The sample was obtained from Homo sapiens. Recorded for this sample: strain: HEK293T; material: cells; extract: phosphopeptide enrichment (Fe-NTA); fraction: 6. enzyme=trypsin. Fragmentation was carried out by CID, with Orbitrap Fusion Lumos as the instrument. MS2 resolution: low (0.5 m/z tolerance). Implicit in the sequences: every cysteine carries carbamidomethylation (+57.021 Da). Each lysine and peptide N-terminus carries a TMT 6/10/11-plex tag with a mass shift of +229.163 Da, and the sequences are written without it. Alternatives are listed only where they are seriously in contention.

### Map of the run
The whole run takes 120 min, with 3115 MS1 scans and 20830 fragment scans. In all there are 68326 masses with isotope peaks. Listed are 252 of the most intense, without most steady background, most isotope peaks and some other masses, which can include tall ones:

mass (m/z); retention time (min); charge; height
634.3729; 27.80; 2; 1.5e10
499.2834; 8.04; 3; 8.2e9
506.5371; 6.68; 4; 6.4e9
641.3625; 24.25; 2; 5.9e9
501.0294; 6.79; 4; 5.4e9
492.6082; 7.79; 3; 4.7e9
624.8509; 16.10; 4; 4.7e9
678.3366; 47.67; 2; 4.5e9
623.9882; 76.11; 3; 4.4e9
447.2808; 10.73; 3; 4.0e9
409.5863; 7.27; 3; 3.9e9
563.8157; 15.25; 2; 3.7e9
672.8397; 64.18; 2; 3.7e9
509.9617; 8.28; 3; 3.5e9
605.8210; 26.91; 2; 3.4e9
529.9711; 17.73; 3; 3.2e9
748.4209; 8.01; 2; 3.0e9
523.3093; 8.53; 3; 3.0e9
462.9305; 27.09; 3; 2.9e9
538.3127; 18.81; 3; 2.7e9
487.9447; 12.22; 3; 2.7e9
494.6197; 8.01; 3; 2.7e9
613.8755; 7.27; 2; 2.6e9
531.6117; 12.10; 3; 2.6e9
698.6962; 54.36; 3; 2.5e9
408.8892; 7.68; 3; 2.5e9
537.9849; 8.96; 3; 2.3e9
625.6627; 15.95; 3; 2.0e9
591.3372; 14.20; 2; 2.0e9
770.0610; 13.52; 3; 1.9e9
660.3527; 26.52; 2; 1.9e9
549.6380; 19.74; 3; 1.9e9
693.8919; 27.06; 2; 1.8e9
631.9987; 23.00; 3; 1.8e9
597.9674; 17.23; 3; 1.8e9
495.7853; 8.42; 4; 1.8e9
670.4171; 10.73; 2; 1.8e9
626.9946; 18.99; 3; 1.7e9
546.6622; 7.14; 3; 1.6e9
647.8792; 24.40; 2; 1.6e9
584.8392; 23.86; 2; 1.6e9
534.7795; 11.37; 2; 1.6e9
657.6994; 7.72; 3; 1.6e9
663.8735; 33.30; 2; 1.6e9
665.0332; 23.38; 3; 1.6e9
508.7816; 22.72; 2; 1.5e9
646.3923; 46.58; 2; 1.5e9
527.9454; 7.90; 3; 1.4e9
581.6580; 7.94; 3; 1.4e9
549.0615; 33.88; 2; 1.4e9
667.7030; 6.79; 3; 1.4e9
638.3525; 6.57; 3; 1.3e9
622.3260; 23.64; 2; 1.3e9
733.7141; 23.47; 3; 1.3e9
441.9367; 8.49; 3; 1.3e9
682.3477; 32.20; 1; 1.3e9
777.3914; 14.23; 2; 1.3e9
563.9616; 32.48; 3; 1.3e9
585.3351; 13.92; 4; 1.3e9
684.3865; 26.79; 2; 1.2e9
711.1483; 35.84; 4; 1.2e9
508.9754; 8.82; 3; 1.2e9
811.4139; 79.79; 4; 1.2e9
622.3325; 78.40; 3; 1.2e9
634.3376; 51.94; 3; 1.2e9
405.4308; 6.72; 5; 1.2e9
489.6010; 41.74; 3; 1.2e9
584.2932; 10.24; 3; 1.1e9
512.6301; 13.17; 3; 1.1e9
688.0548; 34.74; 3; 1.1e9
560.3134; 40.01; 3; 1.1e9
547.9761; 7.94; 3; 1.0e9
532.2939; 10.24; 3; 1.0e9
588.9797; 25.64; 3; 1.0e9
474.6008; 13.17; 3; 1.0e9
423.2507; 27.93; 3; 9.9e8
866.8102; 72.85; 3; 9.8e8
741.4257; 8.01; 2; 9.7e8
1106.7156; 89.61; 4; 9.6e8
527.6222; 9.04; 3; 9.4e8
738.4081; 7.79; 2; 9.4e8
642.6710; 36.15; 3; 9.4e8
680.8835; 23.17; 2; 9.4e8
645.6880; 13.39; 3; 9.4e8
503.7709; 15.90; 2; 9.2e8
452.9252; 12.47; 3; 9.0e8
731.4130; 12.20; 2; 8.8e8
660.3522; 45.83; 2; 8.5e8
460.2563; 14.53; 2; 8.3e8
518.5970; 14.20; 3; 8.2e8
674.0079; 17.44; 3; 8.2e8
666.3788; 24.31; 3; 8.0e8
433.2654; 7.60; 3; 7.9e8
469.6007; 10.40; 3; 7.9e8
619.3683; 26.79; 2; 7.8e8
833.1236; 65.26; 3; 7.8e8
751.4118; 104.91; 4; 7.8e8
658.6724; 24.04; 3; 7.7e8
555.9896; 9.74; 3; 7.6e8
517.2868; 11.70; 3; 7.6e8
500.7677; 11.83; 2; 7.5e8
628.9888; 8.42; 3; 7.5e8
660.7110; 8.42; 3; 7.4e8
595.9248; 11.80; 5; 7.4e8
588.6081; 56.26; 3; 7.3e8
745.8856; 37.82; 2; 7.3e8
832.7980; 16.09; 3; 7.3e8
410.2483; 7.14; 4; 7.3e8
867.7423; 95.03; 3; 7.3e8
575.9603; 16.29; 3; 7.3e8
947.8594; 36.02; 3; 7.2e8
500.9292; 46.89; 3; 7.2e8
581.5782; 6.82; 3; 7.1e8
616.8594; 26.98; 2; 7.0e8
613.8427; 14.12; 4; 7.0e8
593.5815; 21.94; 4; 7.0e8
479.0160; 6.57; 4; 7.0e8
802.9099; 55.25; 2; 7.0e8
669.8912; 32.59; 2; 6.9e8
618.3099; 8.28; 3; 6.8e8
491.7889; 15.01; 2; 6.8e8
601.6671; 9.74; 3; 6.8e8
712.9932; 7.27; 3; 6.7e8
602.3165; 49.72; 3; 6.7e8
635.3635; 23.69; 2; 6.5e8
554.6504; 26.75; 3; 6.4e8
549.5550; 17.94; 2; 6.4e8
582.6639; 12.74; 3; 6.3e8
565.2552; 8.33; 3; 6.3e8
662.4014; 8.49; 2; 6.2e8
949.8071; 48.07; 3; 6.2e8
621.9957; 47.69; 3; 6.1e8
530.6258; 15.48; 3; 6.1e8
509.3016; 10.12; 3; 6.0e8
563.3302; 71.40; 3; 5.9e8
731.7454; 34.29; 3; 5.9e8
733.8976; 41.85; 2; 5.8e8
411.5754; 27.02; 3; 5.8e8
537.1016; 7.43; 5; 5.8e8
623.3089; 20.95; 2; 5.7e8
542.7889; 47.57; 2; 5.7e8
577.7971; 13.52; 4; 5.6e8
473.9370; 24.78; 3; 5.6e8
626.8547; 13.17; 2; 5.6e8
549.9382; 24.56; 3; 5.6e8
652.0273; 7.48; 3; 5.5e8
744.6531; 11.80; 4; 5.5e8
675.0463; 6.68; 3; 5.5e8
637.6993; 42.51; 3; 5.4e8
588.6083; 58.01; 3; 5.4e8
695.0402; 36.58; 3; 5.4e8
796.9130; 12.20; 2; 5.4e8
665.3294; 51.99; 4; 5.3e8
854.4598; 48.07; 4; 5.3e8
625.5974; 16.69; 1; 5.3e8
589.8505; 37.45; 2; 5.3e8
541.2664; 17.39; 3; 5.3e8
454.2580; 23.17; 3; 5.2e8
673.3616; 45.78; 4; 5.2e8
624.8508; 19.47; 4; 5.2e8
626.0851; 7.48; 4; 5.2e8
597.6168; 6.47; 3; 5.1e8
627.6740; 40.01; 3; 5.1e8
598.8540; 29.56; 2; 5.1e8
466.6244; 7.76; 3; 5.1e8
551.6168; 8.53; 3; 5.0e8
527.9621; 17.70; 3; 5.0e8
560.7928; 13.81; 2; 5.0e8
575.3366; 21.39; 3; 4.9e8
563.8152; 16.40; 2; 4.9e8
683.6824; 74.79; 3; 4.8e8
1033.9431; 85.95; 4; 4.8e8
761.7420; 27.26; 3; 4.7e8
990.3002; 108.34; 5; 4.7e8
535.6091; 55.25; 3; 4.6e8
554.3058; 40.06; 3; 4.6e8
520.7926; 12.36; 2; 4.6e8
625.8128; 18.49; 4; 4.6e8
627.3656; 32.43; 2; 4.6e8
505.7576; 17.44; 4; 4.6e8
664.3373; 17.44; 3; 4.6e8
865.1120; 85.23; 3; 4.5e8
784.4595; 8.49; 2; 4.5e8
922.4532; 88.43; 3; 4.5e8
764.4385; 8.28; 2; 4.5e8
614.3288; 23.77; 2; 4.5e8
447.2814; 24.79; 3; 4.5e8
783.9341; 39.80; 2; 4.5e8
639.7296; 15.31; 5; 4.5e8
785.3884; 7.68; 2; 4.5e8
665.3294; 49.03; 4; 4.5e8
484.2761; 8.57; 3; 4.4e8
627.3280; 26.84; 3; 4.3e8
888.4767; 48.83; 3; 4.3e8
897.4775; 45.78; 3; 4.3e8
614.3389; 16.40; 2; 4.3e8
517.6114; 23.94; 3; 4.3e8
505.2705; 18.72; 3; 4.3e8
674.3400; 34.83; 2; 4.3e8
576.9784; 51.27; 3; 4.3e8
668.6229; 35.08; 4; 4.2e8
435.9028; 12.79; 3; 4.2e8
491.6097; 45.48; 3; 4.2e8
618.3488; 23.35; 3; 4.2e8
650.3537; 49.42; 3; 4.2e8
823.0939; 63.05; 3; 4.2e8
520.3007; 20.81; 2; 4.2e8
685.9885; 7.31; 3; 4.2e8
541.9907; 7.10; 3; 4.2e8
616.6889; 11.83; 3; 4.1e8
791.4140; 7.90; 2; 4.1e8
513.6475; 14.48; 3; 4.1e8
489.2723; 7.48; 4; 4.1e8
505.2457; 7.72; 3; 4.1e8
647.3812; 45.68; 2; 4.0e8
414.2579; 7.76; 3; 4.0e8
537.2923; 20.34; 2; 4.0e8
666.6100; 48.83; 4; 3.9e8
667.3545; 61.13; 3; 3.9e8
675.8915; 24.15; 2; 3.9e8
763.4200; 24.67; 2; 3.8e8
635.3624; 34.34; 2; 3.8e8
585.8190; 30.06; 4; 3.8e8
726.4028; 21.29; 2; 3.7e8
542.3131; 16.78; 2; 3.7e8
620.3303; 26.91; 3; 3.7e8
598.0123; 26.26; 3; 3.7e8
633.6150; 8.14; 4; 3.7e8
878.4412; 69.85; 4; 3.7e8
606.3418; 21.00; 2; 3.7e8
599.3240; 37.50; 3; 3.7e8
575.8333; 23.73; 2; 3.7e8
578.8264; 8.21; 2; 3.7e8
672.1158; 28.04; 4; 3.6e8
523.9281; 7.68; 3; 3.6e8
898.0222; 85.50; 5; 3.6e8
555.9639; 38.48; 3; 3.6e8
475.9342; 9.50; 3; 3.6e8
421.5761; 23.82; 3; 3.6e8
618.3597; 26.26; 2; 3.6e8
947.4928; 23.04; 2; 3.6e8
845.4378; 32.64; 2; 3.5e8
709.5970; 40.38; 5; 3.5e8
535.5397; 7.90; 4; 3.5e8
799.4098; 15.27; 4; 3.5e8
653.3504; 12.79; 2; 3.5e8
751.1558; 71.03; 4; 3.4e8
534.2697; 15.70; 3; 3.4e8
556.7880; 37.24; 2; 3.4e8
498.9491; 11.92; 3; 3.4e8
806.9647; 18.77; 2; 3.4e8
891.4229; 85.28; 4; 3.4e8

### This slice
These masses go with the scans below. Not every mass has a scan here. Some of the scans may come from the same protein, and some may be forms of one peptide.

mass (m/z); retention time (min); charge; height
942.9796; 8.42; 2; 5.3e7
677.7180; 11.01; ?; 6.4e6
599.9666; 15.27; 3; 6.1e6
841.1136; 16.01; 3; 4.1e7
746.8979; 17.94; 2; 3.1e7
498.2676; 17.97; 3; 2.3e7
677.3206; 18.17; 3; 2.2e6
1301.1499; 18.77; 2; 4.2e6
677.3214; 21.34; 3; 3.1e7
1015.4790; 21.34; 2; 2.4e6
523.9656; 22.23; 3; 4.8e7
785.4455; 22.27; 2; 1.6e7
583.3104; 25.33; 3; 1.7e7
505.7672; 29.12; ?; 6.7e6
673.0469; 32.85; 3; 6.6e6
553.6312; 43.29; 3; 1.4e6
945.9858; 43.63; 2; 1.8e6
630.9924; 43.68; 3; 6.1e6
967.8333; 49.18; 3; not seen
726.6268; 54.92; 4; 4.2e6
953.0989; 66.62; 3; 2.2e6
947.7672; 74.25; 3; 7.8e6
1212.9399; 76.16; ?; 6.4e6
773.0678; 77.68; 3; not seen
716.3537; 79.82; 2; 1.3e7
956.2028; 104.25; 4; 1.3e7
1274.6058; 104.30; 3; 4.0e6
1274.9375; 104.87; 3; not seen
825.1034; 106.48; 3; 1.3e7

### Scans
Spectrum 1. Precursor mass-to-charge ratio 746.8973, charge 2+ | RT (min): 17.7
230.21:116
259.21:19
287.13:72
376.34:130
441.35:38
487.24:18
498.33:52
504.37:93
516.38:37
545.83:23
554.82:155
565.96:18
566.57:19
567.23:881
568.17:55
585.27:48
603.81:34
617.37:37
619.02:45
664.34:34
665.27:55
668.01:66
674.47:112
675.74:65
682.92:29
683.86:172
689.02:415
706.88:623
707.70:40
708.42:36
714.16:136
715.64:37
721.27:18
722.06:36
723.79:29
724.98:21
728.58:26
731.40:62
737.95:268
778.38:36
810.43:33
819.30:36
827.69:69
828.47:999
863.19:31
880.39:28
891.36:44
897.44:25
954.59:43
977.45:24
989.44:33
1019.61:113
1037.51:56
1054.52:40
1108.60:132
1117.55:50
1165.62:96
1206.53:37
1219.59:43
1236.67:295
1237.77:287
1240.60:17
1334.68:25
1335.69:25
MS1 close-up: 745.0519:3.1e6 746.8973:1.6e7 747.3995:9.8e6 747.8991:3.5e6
Proposed peptide: GPGGS[Phospho]PGGLQK
P(correct): 99%
Other contenders: none close
Fragment ions: 259.21: a1; 287.13: b1; 376.34: y1; 441.35: b3; 504.37: y2; 554.82: y10-H3PO4^2; 567.23: b5-H3PO4; 568.17: b5-H3PO4 M+1; 603.81: y10^2; 617.37: y3; 664.34: b6-H3PO4; 665.27: b5; 674.47: y4; 721.27: b7-H3PO4; 731.40: y5; 737.95: p-H2O^2; 778.38: b8-H3PO4; 819.30: b7; 828.47: y6; 891.36: b9-H3PO4; 897.44: y7-H3PO4; 954.59: y8-H3PO4; 977.45: y7-H2O; 989.44: b9; 1019.61: b10-H3PO4; 1108.60: y10-H3PO4; 1117.55: b10; 1206.53: y10

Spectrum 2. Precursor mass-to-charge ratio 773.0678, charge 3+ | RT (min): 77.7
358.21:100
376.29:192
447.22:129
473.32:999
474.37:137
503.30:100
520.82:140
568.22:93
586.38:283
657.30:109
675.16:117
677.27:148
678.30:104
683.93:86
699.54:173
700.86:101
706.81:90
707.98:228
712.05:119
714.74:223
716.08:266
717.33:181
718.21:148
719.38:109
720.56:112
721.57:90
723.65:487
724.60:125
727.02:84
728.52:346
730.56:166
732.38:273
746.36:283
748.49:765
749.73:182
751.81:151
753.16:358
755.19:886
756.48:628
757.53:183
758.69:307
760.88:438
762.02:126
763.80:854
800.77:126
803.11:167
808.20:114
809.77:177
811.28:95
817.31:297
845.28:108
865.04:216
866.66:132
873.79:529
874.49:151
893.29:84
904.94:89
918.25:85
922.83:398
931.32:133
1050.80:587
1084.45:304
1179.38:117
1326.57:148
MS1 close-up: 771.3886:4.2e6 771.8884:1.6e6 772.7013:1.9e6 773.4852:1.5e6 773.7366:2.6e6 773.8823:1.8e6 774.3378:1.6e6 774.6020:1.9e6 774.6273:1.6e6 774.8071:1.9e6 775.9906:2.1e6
Proposed peptide: GAPPS[Phospho]SNIEDFHGLLPK
P(correct): 65%
Other contenders: GAPPSS[Phospho]NIEDFHGLLPK, probability 30%
The peaks do not settle the modification site.
Fragment ions for the leading candidate: 358.21: b2; 376.29: y1; 473.32: y2; 474.37: y2 M+1; 520.82: y7^2; 586.38: y3; 699.54: y4 or y10^2; 732.38: b12-H3PO4^2; 756.48: y5; 757.53: y5 M+1; 760.88: b13-H3PO4^2; 809.77: b13^2; 817.31: b14-H3PO4^2; 866.66: b14^2; 873.79: b15-H3PO4^2; 922.83: b15^2 or b16-H3PO4^2; 1326.57: b11-H3PO4

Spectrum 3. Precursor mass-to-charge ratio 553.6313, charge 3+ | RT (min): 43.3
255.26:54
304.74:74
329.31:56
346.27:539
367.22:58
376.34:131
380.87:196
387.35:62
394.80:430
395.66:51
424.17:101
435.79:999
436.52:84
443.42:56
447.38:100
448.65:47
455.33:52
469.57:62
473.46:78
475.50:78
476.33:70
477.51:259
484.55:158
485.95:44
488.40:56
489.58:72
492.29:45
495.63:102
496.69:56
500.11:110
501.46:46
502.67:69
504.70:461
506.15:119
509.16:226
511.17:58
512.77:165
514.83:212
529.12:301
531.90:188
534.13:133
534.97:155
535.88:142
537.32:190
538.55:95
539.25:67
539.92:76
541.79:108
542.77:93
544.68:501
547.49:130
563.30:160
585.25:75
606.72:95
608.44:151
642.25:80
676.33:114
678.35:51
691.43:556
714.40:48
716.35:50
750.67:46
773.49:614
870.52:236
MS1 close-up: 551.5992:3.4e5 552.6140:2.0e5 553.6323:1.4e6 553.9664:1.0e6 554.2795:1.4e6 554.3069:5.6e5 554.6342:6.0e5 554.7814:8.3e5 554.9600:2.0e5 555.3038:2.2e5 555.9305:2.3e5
Proposed peptide: HGLAT[Phospho]PPLSSTLR
P(correct): 99%
Other contenders: none close
Fragment ions: 304.74: b4^2; 346.27: b5-H3PO4^2; 367.22: b1; 387.35: y7^2; 394.80: b6-H3PO4^2; 424.17: b2; 435.79: y8^2; 443.42: b7-H3PO4^2; 477.51: y9-H3PO4^2; 492.29: b7^2; 500.11: b8-H3PO4^2; 512.77: y10-H3PO4^2; 537.32: b3; 563.30: y5; 608.44: b4; 676.33: y6; 691.43: b5-H3PO4; 773.49: y7; 870.52: y8

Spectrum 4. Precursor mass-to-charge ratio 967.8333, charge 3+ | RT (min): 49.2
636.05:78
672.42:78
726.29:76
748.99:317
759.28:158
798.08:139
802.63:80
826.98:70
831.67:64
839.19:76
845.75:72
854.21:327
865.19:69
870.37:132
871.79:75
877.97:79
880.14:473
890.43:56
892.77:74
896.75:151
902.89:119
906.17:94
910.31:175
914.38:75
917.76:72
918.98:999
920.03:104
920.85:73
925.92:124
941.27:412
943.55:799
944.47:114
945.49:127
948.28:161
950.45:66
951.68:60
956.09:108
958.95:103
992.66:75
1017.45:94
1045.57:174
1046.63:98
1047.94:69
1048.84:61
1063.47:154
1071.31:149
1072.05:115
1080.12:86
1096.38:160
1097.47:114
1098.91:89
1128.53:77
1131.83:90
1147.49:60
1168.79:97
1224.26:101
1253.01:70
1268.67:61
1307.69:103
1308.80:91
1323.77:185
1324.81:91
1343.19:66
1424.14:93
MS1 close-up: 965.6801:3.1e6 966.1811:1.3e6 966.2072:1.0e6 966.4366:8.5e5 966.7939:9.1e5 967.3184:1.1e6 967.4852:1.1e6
Proposed peptide: ALQALQNEPIPERS[Phospho]PQNGESGK
P(correct): 98%
Other contenders: none close
Fragment ions: 726.29: b5; 748.99: y12-H3PO4^2 or y11^2; 798.08: y12^2; 854.21: y13^2 or b6; 880.14: b14-H3PO4^2; 902.89: y14^2; 948.28: y7; 950.45: b7-H2O; 992.66: b16-H3PO4^2; 1045.57: y8; 1046.63: y8 M+1; 1098.91: b17^2; 1307.69: b10; 1308.80: b10 M+1

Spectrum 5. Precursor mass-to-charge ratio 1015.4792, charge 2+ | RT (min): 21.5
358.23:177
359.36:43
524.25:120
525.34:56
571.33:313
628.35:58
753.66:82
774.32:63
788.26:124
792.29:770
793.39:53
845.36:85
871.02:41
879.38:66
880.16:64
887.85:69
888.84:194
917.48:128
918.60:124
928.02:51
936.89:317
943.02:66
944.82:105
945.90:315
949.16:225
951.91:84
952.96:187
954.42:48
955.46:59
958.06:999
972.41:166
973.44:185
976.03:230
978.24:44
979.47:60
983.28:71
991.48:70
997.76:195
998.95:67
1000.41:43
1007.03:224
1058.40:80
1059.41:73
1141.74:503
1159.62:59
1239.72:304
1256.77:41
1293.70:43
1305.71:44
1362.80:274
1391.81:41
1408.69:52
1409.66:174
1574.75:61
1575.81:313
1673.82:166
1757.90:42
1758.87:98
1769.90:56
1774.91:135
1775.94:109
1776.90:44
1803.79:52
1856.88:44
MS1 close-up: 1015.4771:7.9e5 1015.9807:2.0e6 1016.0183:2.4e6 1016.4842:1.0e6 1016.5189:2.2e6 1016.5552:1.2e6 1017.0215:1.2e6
Proposed peptide: QPS[Phospho]PSHDGSLSPLQDR
P(correct): 95%
Other contenders: none close
Fragment ions: 358.23: b1; 359.36: b1 M+1; 524.25: b3-H3PO4; 525.34: b3-H3PO4 M+1; 628.35: y5; 788.26: b5-H2O or y14^2; 845.36: b6-H3PO4; 871.02: b14^2; 879.38: b15-H3PO4^2; 954.42: y9-H2O; 955.46: y9-NH3; 972.41: y9; 1058.40: b7; 1293.70: y12-H2O; 1391.81: y13-NH3; 1408.69: y13; 1574.75: y15-H3PO4; 1575.81: y14; 1757.90: b15-H3PO4

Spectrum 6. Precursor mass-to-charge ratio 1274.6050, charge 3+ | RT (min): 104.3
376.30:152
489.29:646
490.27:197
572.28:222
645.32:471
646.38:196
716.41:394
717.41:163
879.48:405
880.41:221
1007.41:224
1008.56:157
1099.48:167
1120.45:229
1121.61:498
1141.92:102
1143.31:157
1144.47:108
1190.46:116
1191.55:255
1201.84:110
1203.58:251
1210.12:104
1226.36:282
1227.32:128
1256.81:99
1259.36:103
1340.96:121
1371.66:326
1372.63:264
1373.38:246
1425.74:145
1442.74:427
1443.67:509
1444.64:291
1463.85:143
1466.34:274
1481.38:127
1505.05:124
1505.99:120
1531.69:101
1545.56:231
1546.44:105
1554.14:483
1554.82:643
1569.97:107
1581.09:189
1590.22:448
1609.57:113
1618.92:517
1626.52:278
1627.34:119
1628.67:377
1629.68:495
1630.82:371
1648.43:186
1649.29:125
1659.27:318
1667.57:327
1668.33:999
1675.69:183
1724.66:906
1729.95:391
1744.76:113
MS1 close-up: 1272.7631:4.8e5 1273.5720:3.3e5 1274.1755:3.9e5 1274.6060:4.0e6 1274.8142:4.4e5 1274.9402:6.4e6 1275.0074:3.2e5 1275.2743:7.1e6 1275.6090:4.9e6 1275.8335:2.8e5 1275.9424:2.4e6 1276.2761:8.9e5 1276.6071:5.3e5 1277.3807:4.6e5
Proposed peptide: LGATPETDEDLAWDSDNDSSSS[Phospho]VLQYAGVLK
P(correct): 30%
Other contenders: LGATPETDEDLAWDSDNDSSS[Phospho]SVLQYAGVLK, probability 20%; LGATPETDEDLAWDSDNDSS[Phospho]SSVLQYAGVLK, probability 15%; LGATPETDEDLAWDS[Phospho]DNDSSSSVLQYAGVLK, probability 10%
The peaks do not settle the modification site.
Fragment ions for the leading candidate: 376.30: y1; 489.29: y2; 490.27: y2 M+1; 572.28: b4; 645.32: y4; 646.38: y4 M+1; 716.41: y5; 717.41: y5 M+1; 879.48: y6; 880.41: y6 M+1; 1007.41: y7; 1008.56: y7 M+1; 1190.46: y19^2; 1226.36: y20^2; 1371.66: b11; 1372.63: b11 M+1; 1442.74: b12; 1554.14: b26^2; 1628.67: b13; 1667.57: b29^2; 1744.76: y14-H2O

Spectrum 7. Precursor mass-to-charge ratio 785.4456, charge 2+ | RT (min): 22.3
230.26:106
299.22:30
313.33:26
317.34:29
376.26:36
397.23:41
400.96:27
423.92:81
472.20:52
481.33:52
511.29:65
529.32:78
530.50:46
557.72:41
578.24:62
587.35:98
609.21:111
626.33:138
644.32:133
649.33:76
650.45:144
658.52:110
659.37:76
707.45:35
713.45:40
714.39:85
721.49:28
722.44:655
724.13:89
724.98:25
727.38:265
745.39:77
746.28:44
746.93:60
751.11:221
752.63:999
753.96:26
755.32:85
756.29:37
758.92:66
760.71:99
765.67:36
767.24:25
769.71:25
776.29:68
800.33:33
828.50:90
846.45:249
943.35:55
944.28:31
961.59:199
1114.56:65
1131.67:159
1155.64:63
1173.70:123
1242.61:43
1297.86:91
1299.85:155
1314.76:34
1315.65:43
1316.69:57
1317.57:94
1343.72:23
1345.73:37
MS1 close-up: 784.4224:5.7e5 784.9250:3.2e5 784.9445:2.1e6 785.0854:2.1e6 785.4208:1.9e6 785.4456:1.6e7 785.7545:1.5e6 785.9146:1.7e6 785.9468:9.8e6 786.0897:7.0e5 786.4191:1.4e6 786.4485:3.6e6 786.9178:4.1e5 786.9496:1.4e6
Proposed peptide: S[Phospho]PDDLKK
P(correct): 95%
Other contenders: none close
Fragment ions: 376.26: y1; 397.23: b1; 481.33: y4^2; 511.29: b3-H3PO4; 587.35: y6^2; 609.21: b3; 626.33: b4-H3PO4; 724.13: b4; 724.98: b4 M+1; 828.50: y3-H2O; 846.45: y3; 961.59: y4; 1155.64: y6-H2O; 1173.70: y6

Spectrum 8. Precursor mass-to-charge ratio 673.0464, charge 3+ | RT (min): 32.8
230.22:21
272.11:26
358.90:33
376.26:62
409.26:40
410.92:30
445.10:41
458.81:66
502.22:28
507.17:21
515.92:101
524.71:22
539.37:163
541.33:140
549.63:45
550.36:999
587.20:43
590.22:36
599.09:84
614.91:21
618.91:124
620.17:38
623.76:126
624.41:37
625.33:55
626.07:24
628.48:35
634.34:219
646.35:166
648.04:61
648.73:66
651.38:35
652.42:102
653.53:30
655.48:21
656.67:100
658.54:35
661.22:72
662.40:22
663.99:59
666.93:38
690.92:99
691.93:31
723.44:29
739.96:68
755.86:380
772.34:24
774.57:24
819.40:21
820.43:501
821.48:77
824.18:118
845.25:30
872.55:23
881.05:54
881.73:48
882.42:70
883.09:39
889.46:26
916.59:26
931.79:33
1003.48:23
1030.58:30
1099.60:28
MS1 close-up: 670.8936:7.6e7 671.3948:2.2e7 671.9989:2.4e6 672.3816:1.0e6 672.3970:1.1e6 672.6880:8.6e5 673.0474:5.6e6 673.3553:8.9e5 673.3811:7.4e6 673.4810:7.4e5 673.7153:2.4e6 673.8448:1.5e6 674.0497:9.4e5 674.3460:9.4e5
Proposed peptide: KETVNS[Phospho]PAIYK
P(correct): 99%
Other contenders: none close
Fragment ions: 376.26: y1; 410.92: y5^2; 515.92: b5^2; 539.37: y2; 550.36: b6-H3PO4^2; 599.09: b7-H3PO4^2; 634.34: b8-H3PO4^2 or y3-H2O; 648.04: b7^2; 651.38: y9^2; 652.42: y3; 653.53: y3 M+1; 690.92: b9-H3PO4^2; 723.44: y4; 739.96: b9^2; 820.43: y5; 889.46: y6-H3PO4; 916.59: b4; 1003.48: y7-H3PO4; 1030.58: b5; 1099.60: b6-H3PO4

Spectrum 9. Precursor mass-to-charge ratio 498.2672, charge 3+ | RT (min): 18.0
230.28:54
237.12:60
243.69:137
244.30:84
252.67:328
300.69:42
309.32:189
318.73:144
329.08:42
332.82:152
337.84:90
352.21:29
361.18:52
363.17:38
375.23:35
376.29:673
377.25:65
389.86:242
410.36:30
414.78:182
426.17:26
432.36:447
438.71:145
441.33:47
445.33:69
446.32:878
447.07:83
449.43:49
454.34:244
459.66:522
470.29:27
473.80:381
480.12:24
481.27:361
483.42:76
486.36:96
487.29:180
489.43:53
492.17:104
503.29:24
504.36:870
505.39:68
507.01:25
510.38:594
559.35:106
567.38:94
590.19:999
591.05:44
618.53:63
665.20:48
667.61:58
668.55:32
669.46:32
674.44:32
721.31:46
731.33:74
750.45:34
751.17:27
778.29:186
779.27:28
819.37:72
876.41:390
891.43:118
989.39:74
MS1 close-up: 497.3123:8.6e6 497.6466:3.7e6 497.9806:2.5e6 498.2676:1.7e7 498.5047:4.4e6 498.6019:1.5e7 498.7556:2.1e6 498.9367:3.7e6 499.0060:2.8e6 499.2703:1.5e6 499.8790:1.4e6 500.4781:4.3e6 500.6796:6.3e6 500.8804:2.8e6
Same neutral mass as scan 1, in a different charge state and at about the same time. The peaks in common include scan 1's b3, b5, b7, b9, y1, y2 and y4.
Proposed peptide: GPGGS[Phospho]PGGLQK
P(correct): 99%
Other contenders: none close
Fragment ions: 252.67: y2^2; 309.32: y3^2; 332.82: b6-H3PO4^2; 337.84: y4^2; 361.18: b7-H3PO4^2; 376.29: y1; 377.25: y1 M+1; 389.86: b8-H3PO4^2; 410.36: b7^2; 414.78: y6^2; 438.71: b8^2; 441.33: b3; 446.32: b9-H3PO4^2; 449.43: y7-H3PO4^2; 486.36: y2-H2O or b9-H2O^2; 487.29: y2-NH3; 504.36: y2; 505.39: y2 M+1; 510.38: b10-H3PO4^2; 559.35: b10^2; 567.38: b5-H3PO4; 665.20: b5; 674.44: y4; 721.31: b7-H3PO4; 778.29: b8-H3PO4; 779.27: b8-H3PO4 M+1; 819.37: b7; 876.41: b8; 891.43: b9-H3PO4; 989.39: b9

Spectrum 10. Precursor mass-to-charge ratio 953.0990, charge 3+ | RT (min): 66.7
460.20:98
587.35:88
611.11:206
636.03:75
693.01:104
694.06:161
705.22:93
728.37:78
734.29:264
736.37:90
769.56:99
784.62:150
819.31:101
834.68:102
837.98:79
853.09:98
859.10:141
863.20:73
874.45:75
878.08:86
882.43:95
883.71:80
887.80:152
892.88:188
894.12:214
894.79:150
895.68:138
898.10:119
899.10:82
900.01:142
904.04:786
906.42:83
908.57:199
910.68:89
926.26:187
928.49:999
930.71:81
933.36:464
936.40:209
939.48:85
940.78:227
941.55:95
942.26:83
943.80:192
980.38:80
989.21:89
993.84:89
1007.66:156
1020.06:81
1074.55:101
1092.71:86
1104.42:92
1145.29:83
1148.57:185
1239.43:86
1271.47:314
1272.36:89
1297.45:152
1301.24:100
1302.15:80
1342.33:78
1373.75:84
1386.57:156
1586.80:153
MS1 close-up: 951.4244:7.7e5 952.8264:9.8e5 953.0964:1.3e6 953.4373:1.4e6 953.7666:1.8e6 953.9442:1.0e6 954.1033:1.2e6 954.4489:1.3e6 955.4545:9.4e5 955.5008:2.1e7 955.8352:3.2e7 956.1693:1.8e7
Proposed peptide: DM[Oxidation]NQPSSSFFSIS[Phospho]PTSNSSATIAR
P(correct): 95%
Other contenders: none close
Fragment ions: 460.20: y4; 587.35: y12-H3PO4^2; 636.03: y12^2; 693.01: y13^2; 705.22: y7; 734.29: b4; 736.37: y14^2; 819.31: y8; 834.68: y16-H3PO4^2; 874.45: y16-H2O^2; 883.71: y16^2; 906.42: y9; 1007.66: y10; 1020.06: b16^2; 1104.42: y11; 1239.43: b9; 1271.47: y12; 1272.36: y12 M+1; 1342.33: b23^2; 1373.75: y14-H3PO4; 1386.57: b10; 1586.80: b12

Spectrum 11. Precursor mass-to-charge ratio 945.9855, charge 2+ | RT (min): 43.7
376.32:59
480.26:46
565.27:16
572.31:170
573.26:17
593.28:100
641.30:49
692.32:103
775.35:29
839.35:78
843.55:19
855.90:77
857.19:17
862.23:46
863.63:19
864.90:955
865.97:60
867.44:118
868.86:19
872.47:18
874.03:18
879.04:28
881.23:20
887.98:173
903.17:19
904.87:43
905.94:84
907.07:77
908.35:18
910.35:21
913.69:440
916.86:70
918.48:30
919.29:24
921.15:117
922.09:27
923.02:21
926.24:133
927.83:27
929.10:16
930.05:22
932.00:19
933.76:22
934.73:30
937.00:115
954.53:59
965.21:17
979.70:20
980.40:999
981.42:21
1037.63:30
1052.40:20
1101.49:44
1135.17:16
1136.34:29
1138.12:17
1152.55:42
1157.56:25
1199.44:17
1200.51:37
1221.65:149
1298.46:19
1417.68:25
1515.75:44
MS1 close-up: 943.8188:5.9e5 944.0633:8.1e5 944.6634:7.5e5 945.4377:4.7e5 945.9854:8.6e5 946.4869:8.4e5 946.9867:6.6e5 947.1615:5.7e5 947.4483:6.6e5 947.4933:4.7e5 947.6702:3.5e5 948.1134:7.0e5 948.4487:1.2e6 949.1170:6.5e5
Proposed peptide: SYIVM[Oxidation]SPES[Phospho]PVK
P(correct): 99%
Other contenders: none close
Fragment ions: 376.32: y1; 480.26: b2; 565.27: a3; 572.31: y3; 573.26: y3 M+1; 593.28: b3; 641.30: y4-H3PO4; 692.32: b4; 839.35: b5; 867.44: y6-H3PO4; 926.24: b6; 937.00: p-H2O^2; 954.53: y7-H3PO4; 1052.40: y7; 1101.49: y8-H3PO4; 1152.55: b8; 1200.51: y9-H3PO4; 1221.65: b9-H3PO4; 1417.68: b11-H3PO4; 1515.75: b11

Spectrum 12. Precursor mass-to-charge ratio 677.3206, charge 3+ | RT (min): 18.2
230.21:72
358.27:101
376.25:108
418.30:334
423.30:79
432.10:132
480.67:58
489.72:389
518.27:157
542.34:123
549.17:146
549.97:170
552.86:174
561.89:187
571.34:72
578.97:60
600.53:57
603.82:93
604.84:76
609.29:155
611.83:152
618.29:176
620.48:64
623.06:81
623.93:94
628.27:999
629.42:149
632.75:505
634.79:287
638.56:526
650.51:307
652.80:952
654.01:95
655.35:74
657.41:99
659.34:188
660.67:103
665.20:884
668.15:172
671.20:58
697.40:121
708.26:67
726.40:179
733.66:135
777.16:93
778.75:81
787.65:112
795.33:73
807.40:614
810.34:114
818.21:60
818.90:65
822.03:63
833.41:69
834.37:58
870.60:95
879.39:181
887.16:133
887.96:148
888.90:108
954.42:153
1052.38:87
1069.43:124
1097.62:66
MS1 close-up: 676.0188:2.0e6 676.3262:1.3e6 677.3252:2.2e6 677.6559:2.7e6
Proposed peptide: QPSPSHDGSLS[Phospho]PLQDR
P(correct): 98%
Other contenders: none close
Fragment ions: 358.27: b1; 418.30: y3; 489.72: b7^2; 542.34: b3; 561.89: b9^2; 603.82: y11-H3PO4^2; 609.29: b10-H2O^2; 618.29: b10^2; 628.27: y5; 629.42: y5 M+1; 652.80: y11^2 or b11-H3PO4^2; 697.40: y6-H3PO4; 708.26: b5-H2O; 726.40: b5; 795.33: y6; 810.34: y7-H3PO4; 822.03: b14-H3PO4^2; 879.39: b15-H3PO4^2; 954.42: y9-H3PO4; 1052.38: y9

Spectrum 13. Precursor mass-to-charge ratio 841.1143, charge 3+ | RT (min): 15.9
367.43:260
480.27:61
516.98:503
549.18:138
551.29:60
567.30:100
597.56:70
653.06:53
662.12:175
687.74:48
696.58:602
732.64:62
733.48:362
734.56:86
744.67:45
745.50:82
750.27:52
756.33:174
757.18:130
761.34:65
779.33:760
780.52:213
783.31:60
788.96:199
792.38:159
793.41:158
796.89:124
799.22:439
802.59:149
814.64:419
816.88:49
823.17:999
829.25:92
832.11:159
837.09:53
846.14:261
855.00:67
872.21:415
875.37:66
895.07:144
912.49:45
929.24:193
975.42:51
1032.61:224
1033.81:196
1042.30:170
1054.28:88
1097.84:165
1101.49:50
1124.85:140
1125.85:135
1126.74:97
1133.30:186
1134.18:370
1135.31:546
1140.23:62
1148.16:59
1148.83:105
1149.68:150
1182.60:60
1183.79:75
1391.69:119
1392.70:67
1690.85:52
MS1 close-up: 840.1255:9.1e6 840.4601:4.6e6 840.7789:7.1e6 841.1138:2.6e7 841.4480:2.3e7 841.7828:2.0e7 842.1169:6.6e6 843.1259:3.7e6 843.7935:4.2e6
Proposed peptide: SYSPDGKES[Phospho]PSDKK
P(correct): 99%
Other contenders: none close
Fragment ions: 367.43: y2^2; 480.27: b2; 516.98: y5^2; 549.18: b3-H2O or y9-H3PO4^3; 551.29: y6-H3PO4^2; 567.30: b3; 597.56: b7^2; 662.12: b8^2; 696.58: b9-H3PO4^2; 733.48: y2; 734.56: y2 M+1; 744.67: b10-H3PO4^2; 745.50: b9^2; 761.34: b5-H2O; 779.33: b5; 780.52: b5 M+1; 823.17: y9-H3PO4^2; 846.14: b12-H3PO4^2; 872.21: y9^2; 895.07: b12^2; 929.24: y11-H3PO4^2 or y10^2; 1032.61: y5; 1054.28: y13-H3PO4^2; 1101.49: y6-H3PO4; 1182.60: y6-NH3; 1391.69: b9-H3PO4; 1392.70: b9-H3PO4 M+1; 1690.85: b12-H3PO4

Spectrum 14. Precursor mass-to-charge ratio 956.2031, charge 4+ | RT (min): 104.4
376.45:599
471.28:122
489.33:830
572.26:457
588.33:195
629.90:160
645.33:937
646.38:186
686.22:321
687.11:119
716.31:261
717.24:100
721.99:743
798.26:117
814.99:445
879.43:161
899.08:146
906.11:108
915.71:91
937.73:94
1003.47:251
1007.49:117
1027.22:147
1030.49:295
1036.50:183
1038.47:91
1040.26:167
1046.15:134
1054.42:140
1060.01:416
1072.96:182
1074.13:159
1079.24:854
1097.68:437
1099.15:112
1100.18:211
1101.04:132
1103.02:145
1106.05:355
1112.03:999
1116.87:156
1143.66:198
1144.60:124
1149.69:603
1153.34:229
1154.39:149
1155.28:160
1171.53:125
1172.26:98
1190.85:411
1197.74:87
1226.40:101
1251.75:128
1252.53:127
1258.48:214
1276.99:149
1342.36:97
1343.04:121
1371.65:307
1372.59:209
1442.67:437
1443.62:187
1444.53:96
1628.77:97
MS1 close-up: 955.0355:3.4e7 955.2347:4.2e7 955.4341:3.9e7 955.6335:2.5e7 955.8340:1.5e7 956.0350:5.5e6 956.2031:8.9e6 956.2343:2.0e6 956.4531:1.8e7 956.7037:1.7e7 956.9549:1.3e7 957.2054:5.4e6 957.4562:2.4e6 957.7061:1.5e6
Proposed peptide: LGATPETDEDLAWDSDNDS[Phospho]SSSVLQYAGVLK
P(correct): 30%
Other contenders: LGATPETDEDLAWDSDNDSSSS[Phospho]VLQYAGVLK, probability 20%; LGATPETDEDLAWDSDNDSS[Phospho]SSVLQYAGVLK, probability 15%; LGATPETDEDLAWDSDNDSSS[Phospho]SVLQYAGVLK, probability 15%
The peaks do not settle the modification site.
Fragment ions for the leading candidate: 471.28: b3; 489.33: y2; 572.26: b4; 588.33: y3; 629.90: b10^2; 645.33: y4; 646.38: y4 M+1; 716.31: y5; 717.24: y5 M+1; 721.99: b12^2; 798.26: b6; 814.99: b13^2; 879.43: y6; 1007.49: y7; 1030.49: b17^2; 1040.26: y17^2; 1097.68: y18^2; 1171.53: b19^2; 1190.85: y19^2; 1226.40: y20^2; 1258.48: b10 or b21^2; 1371.65: b11; 1372.59: b11 M+1; 1442.67: b12; 1443.62: b12 M+1; 1628.77: b13

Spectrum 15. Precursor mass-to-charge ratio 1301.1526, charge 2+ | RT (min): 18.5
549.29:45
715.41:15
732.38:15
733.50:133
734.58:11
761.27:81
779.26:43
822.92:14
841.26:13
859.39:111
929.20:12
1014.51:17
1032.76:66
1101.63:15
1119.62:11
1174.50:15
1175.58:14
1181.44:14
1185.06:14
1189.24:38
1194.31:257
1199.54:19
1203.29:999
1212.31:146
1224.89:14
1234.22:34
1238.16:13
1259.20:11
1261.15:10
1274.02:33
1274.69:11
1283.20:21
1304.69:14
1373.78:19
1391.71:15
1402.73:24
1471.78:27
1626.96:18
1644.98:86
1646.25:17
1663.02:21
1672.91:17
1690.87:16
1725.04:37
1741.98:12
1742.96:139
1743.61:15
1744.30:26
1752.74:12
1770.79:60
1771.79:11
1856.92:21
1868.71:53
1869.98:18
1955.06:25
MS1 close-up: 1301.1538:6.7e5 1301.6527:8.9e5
Relative to scan 13, the neutral mass is about 79.97 Da heavier. Shared peaks include scan 13's y2 and y5. Moved by the same mass: that scan's b5 to 859.39.
Proposed peptide: SYS[Phospho]PDGKES[Phospho]PSDKK
P(correct): 80%
Other contenders: S[Phospho]YSPDGKES[Phospho]PSDKK, probability 10%; SYS[Phospho]PDGKESPS[Phospho]DKK, probability 5%
The peaks do not settle the modification site.
Fragment ions for the leading candidate: 549.29: b3-H3PO4; 733.50: y2; 734.58: y2 M+1; 761.27: b5-H3PO4; 859.39: b5; 1032.76: y5; 1101.63: y6-H3PO4; 1304.69: b8-H3PO4; 1402.73: b8; 1471.78: b9-H3PO4; 1644.98: y9-H3PO4; 1725.04: y9-H2O; 1742.96: y9; 1770.79: b12-H3PO4; 1771.79: b12-H3PO4 M+1; 1856.92: y11-H3PO4; 1868.71: b12; 1955.06: y11

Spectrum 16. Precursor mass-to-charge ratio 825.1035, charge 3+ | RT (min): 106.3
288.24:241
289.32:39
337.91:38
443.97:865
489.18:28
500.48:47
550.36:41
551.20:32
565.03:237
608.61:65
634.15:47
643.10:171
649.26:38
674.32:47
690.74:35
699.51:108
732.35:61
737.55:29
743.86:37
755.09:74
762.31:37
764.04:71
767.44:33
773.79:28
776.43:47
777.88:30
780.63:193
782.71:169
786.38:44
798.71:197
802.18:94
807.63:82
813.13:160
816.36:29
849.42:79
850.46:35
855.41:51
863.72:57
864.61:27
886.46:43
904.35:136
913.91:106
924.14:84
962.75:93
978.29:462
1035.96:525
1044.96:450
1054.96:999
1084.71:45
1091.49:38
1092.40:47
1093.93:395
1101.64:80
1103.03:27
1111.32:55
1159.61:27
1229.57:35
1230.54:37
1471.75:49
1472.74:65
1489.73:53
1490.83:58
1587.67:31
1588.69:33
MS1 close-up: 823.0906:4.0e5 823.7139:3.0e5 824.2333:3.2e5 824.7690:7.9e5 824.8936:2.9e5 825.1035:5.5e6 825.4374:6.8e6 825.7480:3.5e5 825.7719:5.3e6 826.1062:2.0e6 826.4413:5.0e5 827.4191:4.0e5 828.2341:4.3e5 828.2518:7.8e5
Proposed peptide: SKPDLESS[Phospho]LESLVFDLR
P(correct): 70%
Other contenders: SKPDLES[Phospho]SLESLVFDLR, probability 30%
The peaks do not settle the modification site.
Fragment ions for the leading candidate: 288.24: y2; 337.91: b2^2; 443.97: b4^2; 500.48: b5^2; 550.36: y4; 565.03: b6^2; 643.10: b8-H3PO4^2; 649.26: y5; 674.32: b2; 699.51: b9-H3PO4^2; 762.31: y6; 764.04: b10-H3PO4^2; 807.63: b11-H3PO4^2; 813.13: b10^2; 849.42: y7; 850.46: y7 M+1; 886.46: b4; 904.35: b12-H2O^2 or b12-NH3^2; 913.91: b13-H3PO4^2; 962.75: b13^2; 978.29: y8; 1035.96: b14^2; 1044.96: b15-H3PO4^2; 1091.49: y9; 1093.93: b15^2; 1489.73: y13-H3PO4; 1490.83: y13-H3PO4 M+1; 1587.67: y13; 1588.69: y13 M+1

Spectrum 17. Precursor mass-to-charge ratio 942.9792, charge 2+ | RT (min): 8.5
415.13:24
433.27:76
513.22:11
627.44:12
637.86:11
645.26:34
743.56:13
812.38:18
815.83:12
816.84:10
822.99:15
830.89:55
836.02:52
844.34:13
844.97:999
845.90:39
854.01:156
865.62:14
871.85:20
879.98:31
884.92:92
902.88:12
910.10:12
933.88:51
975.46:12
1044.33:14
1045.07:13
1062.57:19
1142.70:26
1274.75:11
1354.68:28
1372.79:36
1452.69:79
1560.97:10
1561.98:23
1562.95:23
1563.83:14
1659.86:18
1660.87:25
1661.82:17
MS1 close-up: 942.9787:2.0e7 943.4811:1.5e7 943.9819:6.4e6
Proposed peptide: KRS[Phospho]YS[Phospho]PDGK
P(correct): 60%
Other contenders: KRSY[Phospho]S[Phospho]PDGK, probability 25%
The peaks do not settle the modification site.
Fragment ions for the leading candidate: 433.27: y2; 645.26: y4; 743.56: b2; 933.88: p-H2O^2; 1142.70: b5-H3PO4; 1354.68: b7-H3PO4; 1452.69: b7

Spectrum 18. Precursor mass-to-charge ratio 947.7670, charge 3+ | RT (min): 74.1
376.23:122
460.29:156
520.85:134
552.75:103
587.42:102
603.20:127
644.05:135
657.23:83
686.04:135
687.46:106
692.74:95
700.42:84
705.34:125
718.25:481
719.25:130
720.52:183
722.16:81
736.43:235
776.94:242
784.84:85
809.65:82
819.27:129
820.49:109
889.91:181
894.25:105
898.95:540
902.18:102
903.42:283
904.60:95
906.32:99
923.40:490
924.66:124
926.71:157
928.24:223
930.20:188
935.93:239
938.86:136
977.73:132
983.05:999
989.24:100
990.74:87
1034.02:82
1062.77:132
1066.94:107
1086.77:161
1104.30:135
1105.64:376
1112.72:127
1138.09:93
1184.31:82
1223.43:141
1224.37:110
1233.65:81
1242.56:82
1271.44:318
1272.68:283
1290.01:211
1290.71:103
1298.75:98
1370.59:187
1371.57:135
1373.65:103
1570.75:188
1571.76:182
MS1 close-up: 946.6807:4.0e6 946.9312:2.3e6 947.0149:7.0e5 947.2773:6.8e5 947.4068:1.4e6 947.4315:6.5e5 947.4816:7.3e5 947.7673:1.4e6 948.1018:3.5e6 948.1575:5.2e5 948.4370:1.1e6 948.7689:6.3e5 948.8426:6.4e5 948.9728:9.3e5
Against scan 10, the neutral mass is about 16.00 Da lighter. Shared peaks include that scan's y4, y7, y8, y9, y12, y13^2 and y14^2. Moved by the same mass: scan 10's b4 to 718.25, b9 to 1223.43, b10 to 1370.59, b12 to 1570.75.
Proposed peptide: DMNQPSSSFFSIS[Phospho]PTSNSSATIAR
P(correct): 95%
Other contenders: none close
Fragment ions: 460.29: y4; 552.75: y11^2; 587.42: y12-H3PO4^2; 644.05: y13-H3PO4^2; 687.46: y14-H3PO4^2 or y7-H2O; 692.74: y13^2; 705.34: y7; 718.25: b4; 719.25: b4 M+1; 736.43: y14^2; 776.94: b12-H2O^2; 819.27: y8; 902.18: b6; 906.32: y9; 1062.77: y20^2; 1112.72: b18^2; 1223.43: b9; 1224.37: b9 M+1; 1271.44: y12; 1298.75: b22^2; 1370.59: b10; 1371.57: b10 M+1; 1373.65: y14-H3PO4; 1570.75: b12; 1571.76: b12 M+1

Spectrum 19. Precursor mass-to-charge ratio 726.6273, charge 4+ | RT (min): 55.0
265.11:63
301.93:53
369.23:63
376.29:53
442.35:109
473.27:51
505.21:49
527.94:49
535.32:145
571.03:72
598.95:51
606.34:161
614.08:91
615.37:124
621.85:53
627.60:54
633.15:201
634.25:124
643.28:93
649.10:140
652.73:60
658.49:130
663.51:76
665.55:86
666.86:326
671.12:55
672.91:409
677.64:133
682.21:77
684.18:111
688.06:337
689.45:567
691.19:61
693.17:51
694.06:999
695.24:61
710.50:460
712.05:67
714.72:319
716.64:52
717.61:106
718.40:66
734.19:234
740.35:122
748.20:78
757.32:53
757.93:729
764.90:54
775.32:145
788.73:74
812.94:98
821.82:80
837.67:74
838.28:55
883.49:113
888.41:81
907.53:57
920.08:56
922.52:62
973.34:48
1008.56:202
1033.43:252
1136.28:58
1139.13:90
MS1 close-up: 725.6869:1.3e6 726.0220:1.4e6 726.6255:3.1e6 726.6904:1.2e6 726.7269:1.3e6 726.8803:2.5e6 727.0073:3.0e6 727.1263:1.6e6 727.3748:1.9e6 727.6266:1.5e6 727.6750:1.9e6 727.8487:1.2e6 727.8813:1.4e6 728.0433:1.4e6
Proposed peptide: TRDPTPRPPGLPEEATALAAPS[Phospho]PPR
P(correct): 99%
Other contenders: none close
Fragment ions: 369.23: y3; 535.32: y5-H3PO4; 606.34: y6-H3PO4; 633.15: y5; 649.10: b16^3; 672.91: b17^3; 710.50: b18^3; 734.19: b19^3; 757.32: y7-H2O; 757.93: b12^2 or b20^3; 775.32: y7; 888.41: y8; 922.52: b15^2; 1008.56: b17^2; 1033.43: y11-H3PO4; 1136.28: b20^2

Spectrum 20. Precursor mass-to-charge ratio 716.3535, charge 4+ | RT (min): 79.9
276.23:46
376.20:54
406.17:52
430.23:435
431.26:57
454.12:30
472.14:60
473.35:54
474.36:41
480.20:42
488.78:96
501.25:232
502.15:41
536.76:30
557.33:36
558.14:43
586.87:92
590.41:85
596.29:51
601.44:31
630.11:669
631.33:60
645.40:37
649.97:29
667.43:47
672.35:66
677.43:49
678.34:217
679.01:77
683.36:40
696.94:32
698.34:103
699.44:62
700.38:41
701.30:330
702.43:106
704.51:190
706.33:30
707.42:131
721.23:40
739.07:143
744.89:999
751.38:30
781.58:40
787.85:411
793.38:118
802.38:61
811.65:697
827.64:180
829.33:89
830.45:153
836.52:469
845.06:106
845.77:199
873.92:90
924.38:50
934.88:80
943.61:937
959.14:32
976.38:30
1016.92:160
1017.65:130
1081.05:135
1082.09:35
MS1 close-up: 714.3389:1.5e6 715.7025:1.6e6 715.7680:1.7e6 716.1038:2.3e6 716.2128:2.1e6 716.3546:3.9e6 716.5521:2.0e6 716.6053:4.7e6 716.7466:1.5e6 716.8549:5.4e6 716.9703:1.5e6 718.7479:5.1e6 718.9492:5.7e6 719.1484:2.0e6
Proposed peptide: SNS[Phospho]APLIHGLSDTSPVFQAEAPSAR picked at isotope +1
P(correct): 50%
Other contenders: SNSAPLIHGLS[Phospho]DTSPVFQAEAPSAR picked at isotope +1, probability 25%; SNSAPLIHGLSDTS[Phospho]PVFQAEAPSAR picked at isotope +1, probability 15%
The peaks do not settle the modification site.
Fragment ions for the leading candidate: 430.23: y4; 488.78: y9^2; 501.25: y5; 502.15: y5 M+1; 586.87: y11^2; 601.44: b10-H3PO4^2; 630.11: y6 or y12^2; 683.36: y7-H2O; 701.30: y7; 751.38: b12^2; 793.38: b13-NH3^2 or b13-H2O^2; 829.33: y8; 836.52: b14-H2O^2; 845.06: b15-H3PO4^2; 845.77: b14^2; 943.61: b16^2; 976.38: y9; 1016.92: b17^2; 1081.05: b18^2

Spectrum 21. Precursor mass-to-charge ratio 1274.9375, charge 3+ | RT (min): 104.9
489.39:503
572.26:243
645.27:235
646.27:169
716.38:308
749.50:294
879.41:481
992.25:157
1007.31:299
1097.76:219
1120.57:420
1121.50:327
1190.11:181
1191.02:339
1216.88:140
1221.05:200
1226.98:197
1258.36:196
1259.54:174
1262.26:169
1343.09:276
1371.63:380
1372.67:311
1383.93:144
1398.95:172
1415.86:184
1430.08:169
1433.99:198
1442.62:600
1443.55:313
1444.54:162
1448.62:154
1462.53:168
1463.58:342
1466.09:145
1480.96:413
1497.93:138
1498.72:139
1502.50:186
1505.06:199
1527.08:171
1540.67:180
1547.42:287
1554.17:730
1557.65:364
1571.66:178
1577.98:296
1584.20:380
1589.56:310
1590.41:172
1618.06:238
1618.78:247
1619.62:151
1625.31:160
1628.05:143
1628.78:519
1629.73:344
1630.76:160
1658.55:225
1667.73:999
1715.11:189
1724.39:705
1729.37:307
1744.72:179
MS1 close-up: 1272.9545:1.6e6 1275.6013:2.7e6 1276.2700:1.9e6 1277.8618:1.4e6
Proposed peptide: LGATPETDEDLAWDS[Phospho]DN[Deamidated]DSSSSVLQYAGVLK
P(correct): 85%
Other contenders: none close
Fragment ions: 489.39: y2; 572.26: b4; 645.27: y4; 716.38: y5; 879.41: y6; 1097.76: y18^2; 1120.57: y8; 1121.50: y8 M+1; 1191.02: y19^2; 1226.98: y20^2; 1343.09: b23-H2O^2; 1371.63: b11; 1372.67: b11 M+1; 1442.62: b12; 1443.55: b12 M+1; 1462.53: y24^2; 1463.58: b25-H2O^2; 1480.96: y12; 1505.06: b26-H3PO4^2; 1540.67: b27-H3PO4^2; 1554.17: b26^2; 1577.98: y26^2; 1589.56: b27^2; 1618.06: b28^2; 1618.78: b29-H3PO4^2; 1628.78: b13; 1629.73: b13 M+1; 1667.73: b29^2; 1724.39: b30^2

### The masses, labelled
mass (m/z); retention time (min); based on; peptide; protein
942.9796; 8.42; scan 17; KRS[Phospho]YS[Phospho]PDGK (site uncertain); MATR3
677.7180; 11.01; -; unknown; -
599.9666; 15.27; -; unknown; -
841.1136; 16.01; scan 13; SYSPDGKES[Phospho]PSDKK; MATR3
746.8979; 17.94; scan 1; GPGGS[Phospho]PGGLQK; PPP1R14A
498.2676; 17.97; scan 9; GPGGS[Phospho]PGGLQK; PPP1R14A
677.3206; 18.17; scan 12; QPSPSHDGSLS[Phospho]PLQDR; PPP1R14A
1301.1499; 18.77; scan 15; SYS[Phospho]PDGKES[Phospho]PSDKK (site uncertain); MATR3
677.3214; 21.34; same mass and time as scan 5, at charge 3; QPS[Phospho]PSHDGSLSPLQDR; PPP1R14A
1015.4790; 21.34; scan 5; QPS[Phospho]PSHDGSLSPLQDR; PPP1R14A
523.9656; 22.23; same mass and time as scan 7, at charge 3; S[Phospho]PDDLKK; MPHOSPH8
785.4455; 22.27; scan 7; S[Phospho]PDDLKK; MPHOSPH8
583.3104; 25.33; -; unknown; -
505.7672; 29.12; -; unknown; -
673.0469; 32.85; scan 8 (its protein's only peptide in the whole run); KETVNS[Phospho]PAIYK; UTP11 (rests on one peptide)
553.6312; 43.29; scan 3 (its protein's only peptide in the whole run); HGLAT[Phospho]PPLSSTLR; CEP135 (rests on one peptide)
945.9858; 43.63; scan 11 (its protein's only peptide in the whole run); SYIVM[Oxidation]SPES[Phospho]PVK; ZBTB44 (rests on one peptide)
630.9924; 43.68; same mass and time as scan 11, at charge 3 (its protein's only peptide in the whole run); SYIVM[Oxidation]SPES[Phospho]PVK; ZBTB44 (rests on one peptide)
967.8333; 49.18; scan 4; ALQALQNEPIPERS[Phospho]PQNGESGK; STAU2
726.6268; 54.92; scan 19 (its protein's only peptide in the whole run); TRDPTPRPPGLPEEATALAAPS[Phospho]PPR; SCARF2 (rests on one peptide)
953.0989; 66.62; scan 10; DM[Oxidation]NQPSSSFFSIS[Phospho]PTSNSSATIAR; STAU2
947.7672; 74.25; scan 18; DMNQPSSSFFSIS[Phospho]PTSNSSATIAR; STAU2
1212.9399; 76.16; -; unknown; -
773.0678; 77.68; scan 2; GAPPS[Phospho]SNIEDFHGLLPK (site uncertain); MATR3
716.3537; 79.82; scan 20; SNS[Phospho]APLIHGLSDTSPVFQAEAPSAR picked at isotope +1 (site uncertain); PABIR1
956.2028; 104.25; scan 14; LGATPETDEDLAWDSDNDS[Phospho]SSSVLQYAGVLK (site uncertain); C19orf47
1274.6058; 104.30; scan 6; LGATPETDEDLAWDSDNDSSSS[Phospho]VLQYAGVLK (only a guess); C19orf47, if the peptide is right
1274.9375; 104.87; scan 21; LGATPETDEDLAWDS[Phospho]DN[Deamidated]DSSSSVLQYAGVLK; C19orf47
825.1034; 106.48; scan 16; SKPDLESS[Phospho]LESLVFDLR (site uncertain); MPHOSPH8

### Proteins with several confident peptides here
- Scans 1, 5, 9 and 12: 2 peptides of Protein phosphatase 1 regulatory subunit 14A (PPP1R14A, Q96A00). These scans cover residues 22-32 and 126-141 of its 147 residues.
- Scans 2, 13, 15 and 17: 3 peptides of Matrin-3 (MATR3, P43243). These scans cover residues 271-287 and 594-609 of its 847 residues.
- Scans 4, 10 and 18: 2 peptides of Double-stranded RNA-binding protein Staufen homolog 2 (STAU2, Q9NUL3). These scans cover residues 175-196 and 443-466 of its 570 residues.
- Scans 7 and 16: 2 peptides of M-phase phosphoprotein 8 (MPHOSPH8, Q99549). These scans cover residues 164-170 and 182-198 of its 860 residues.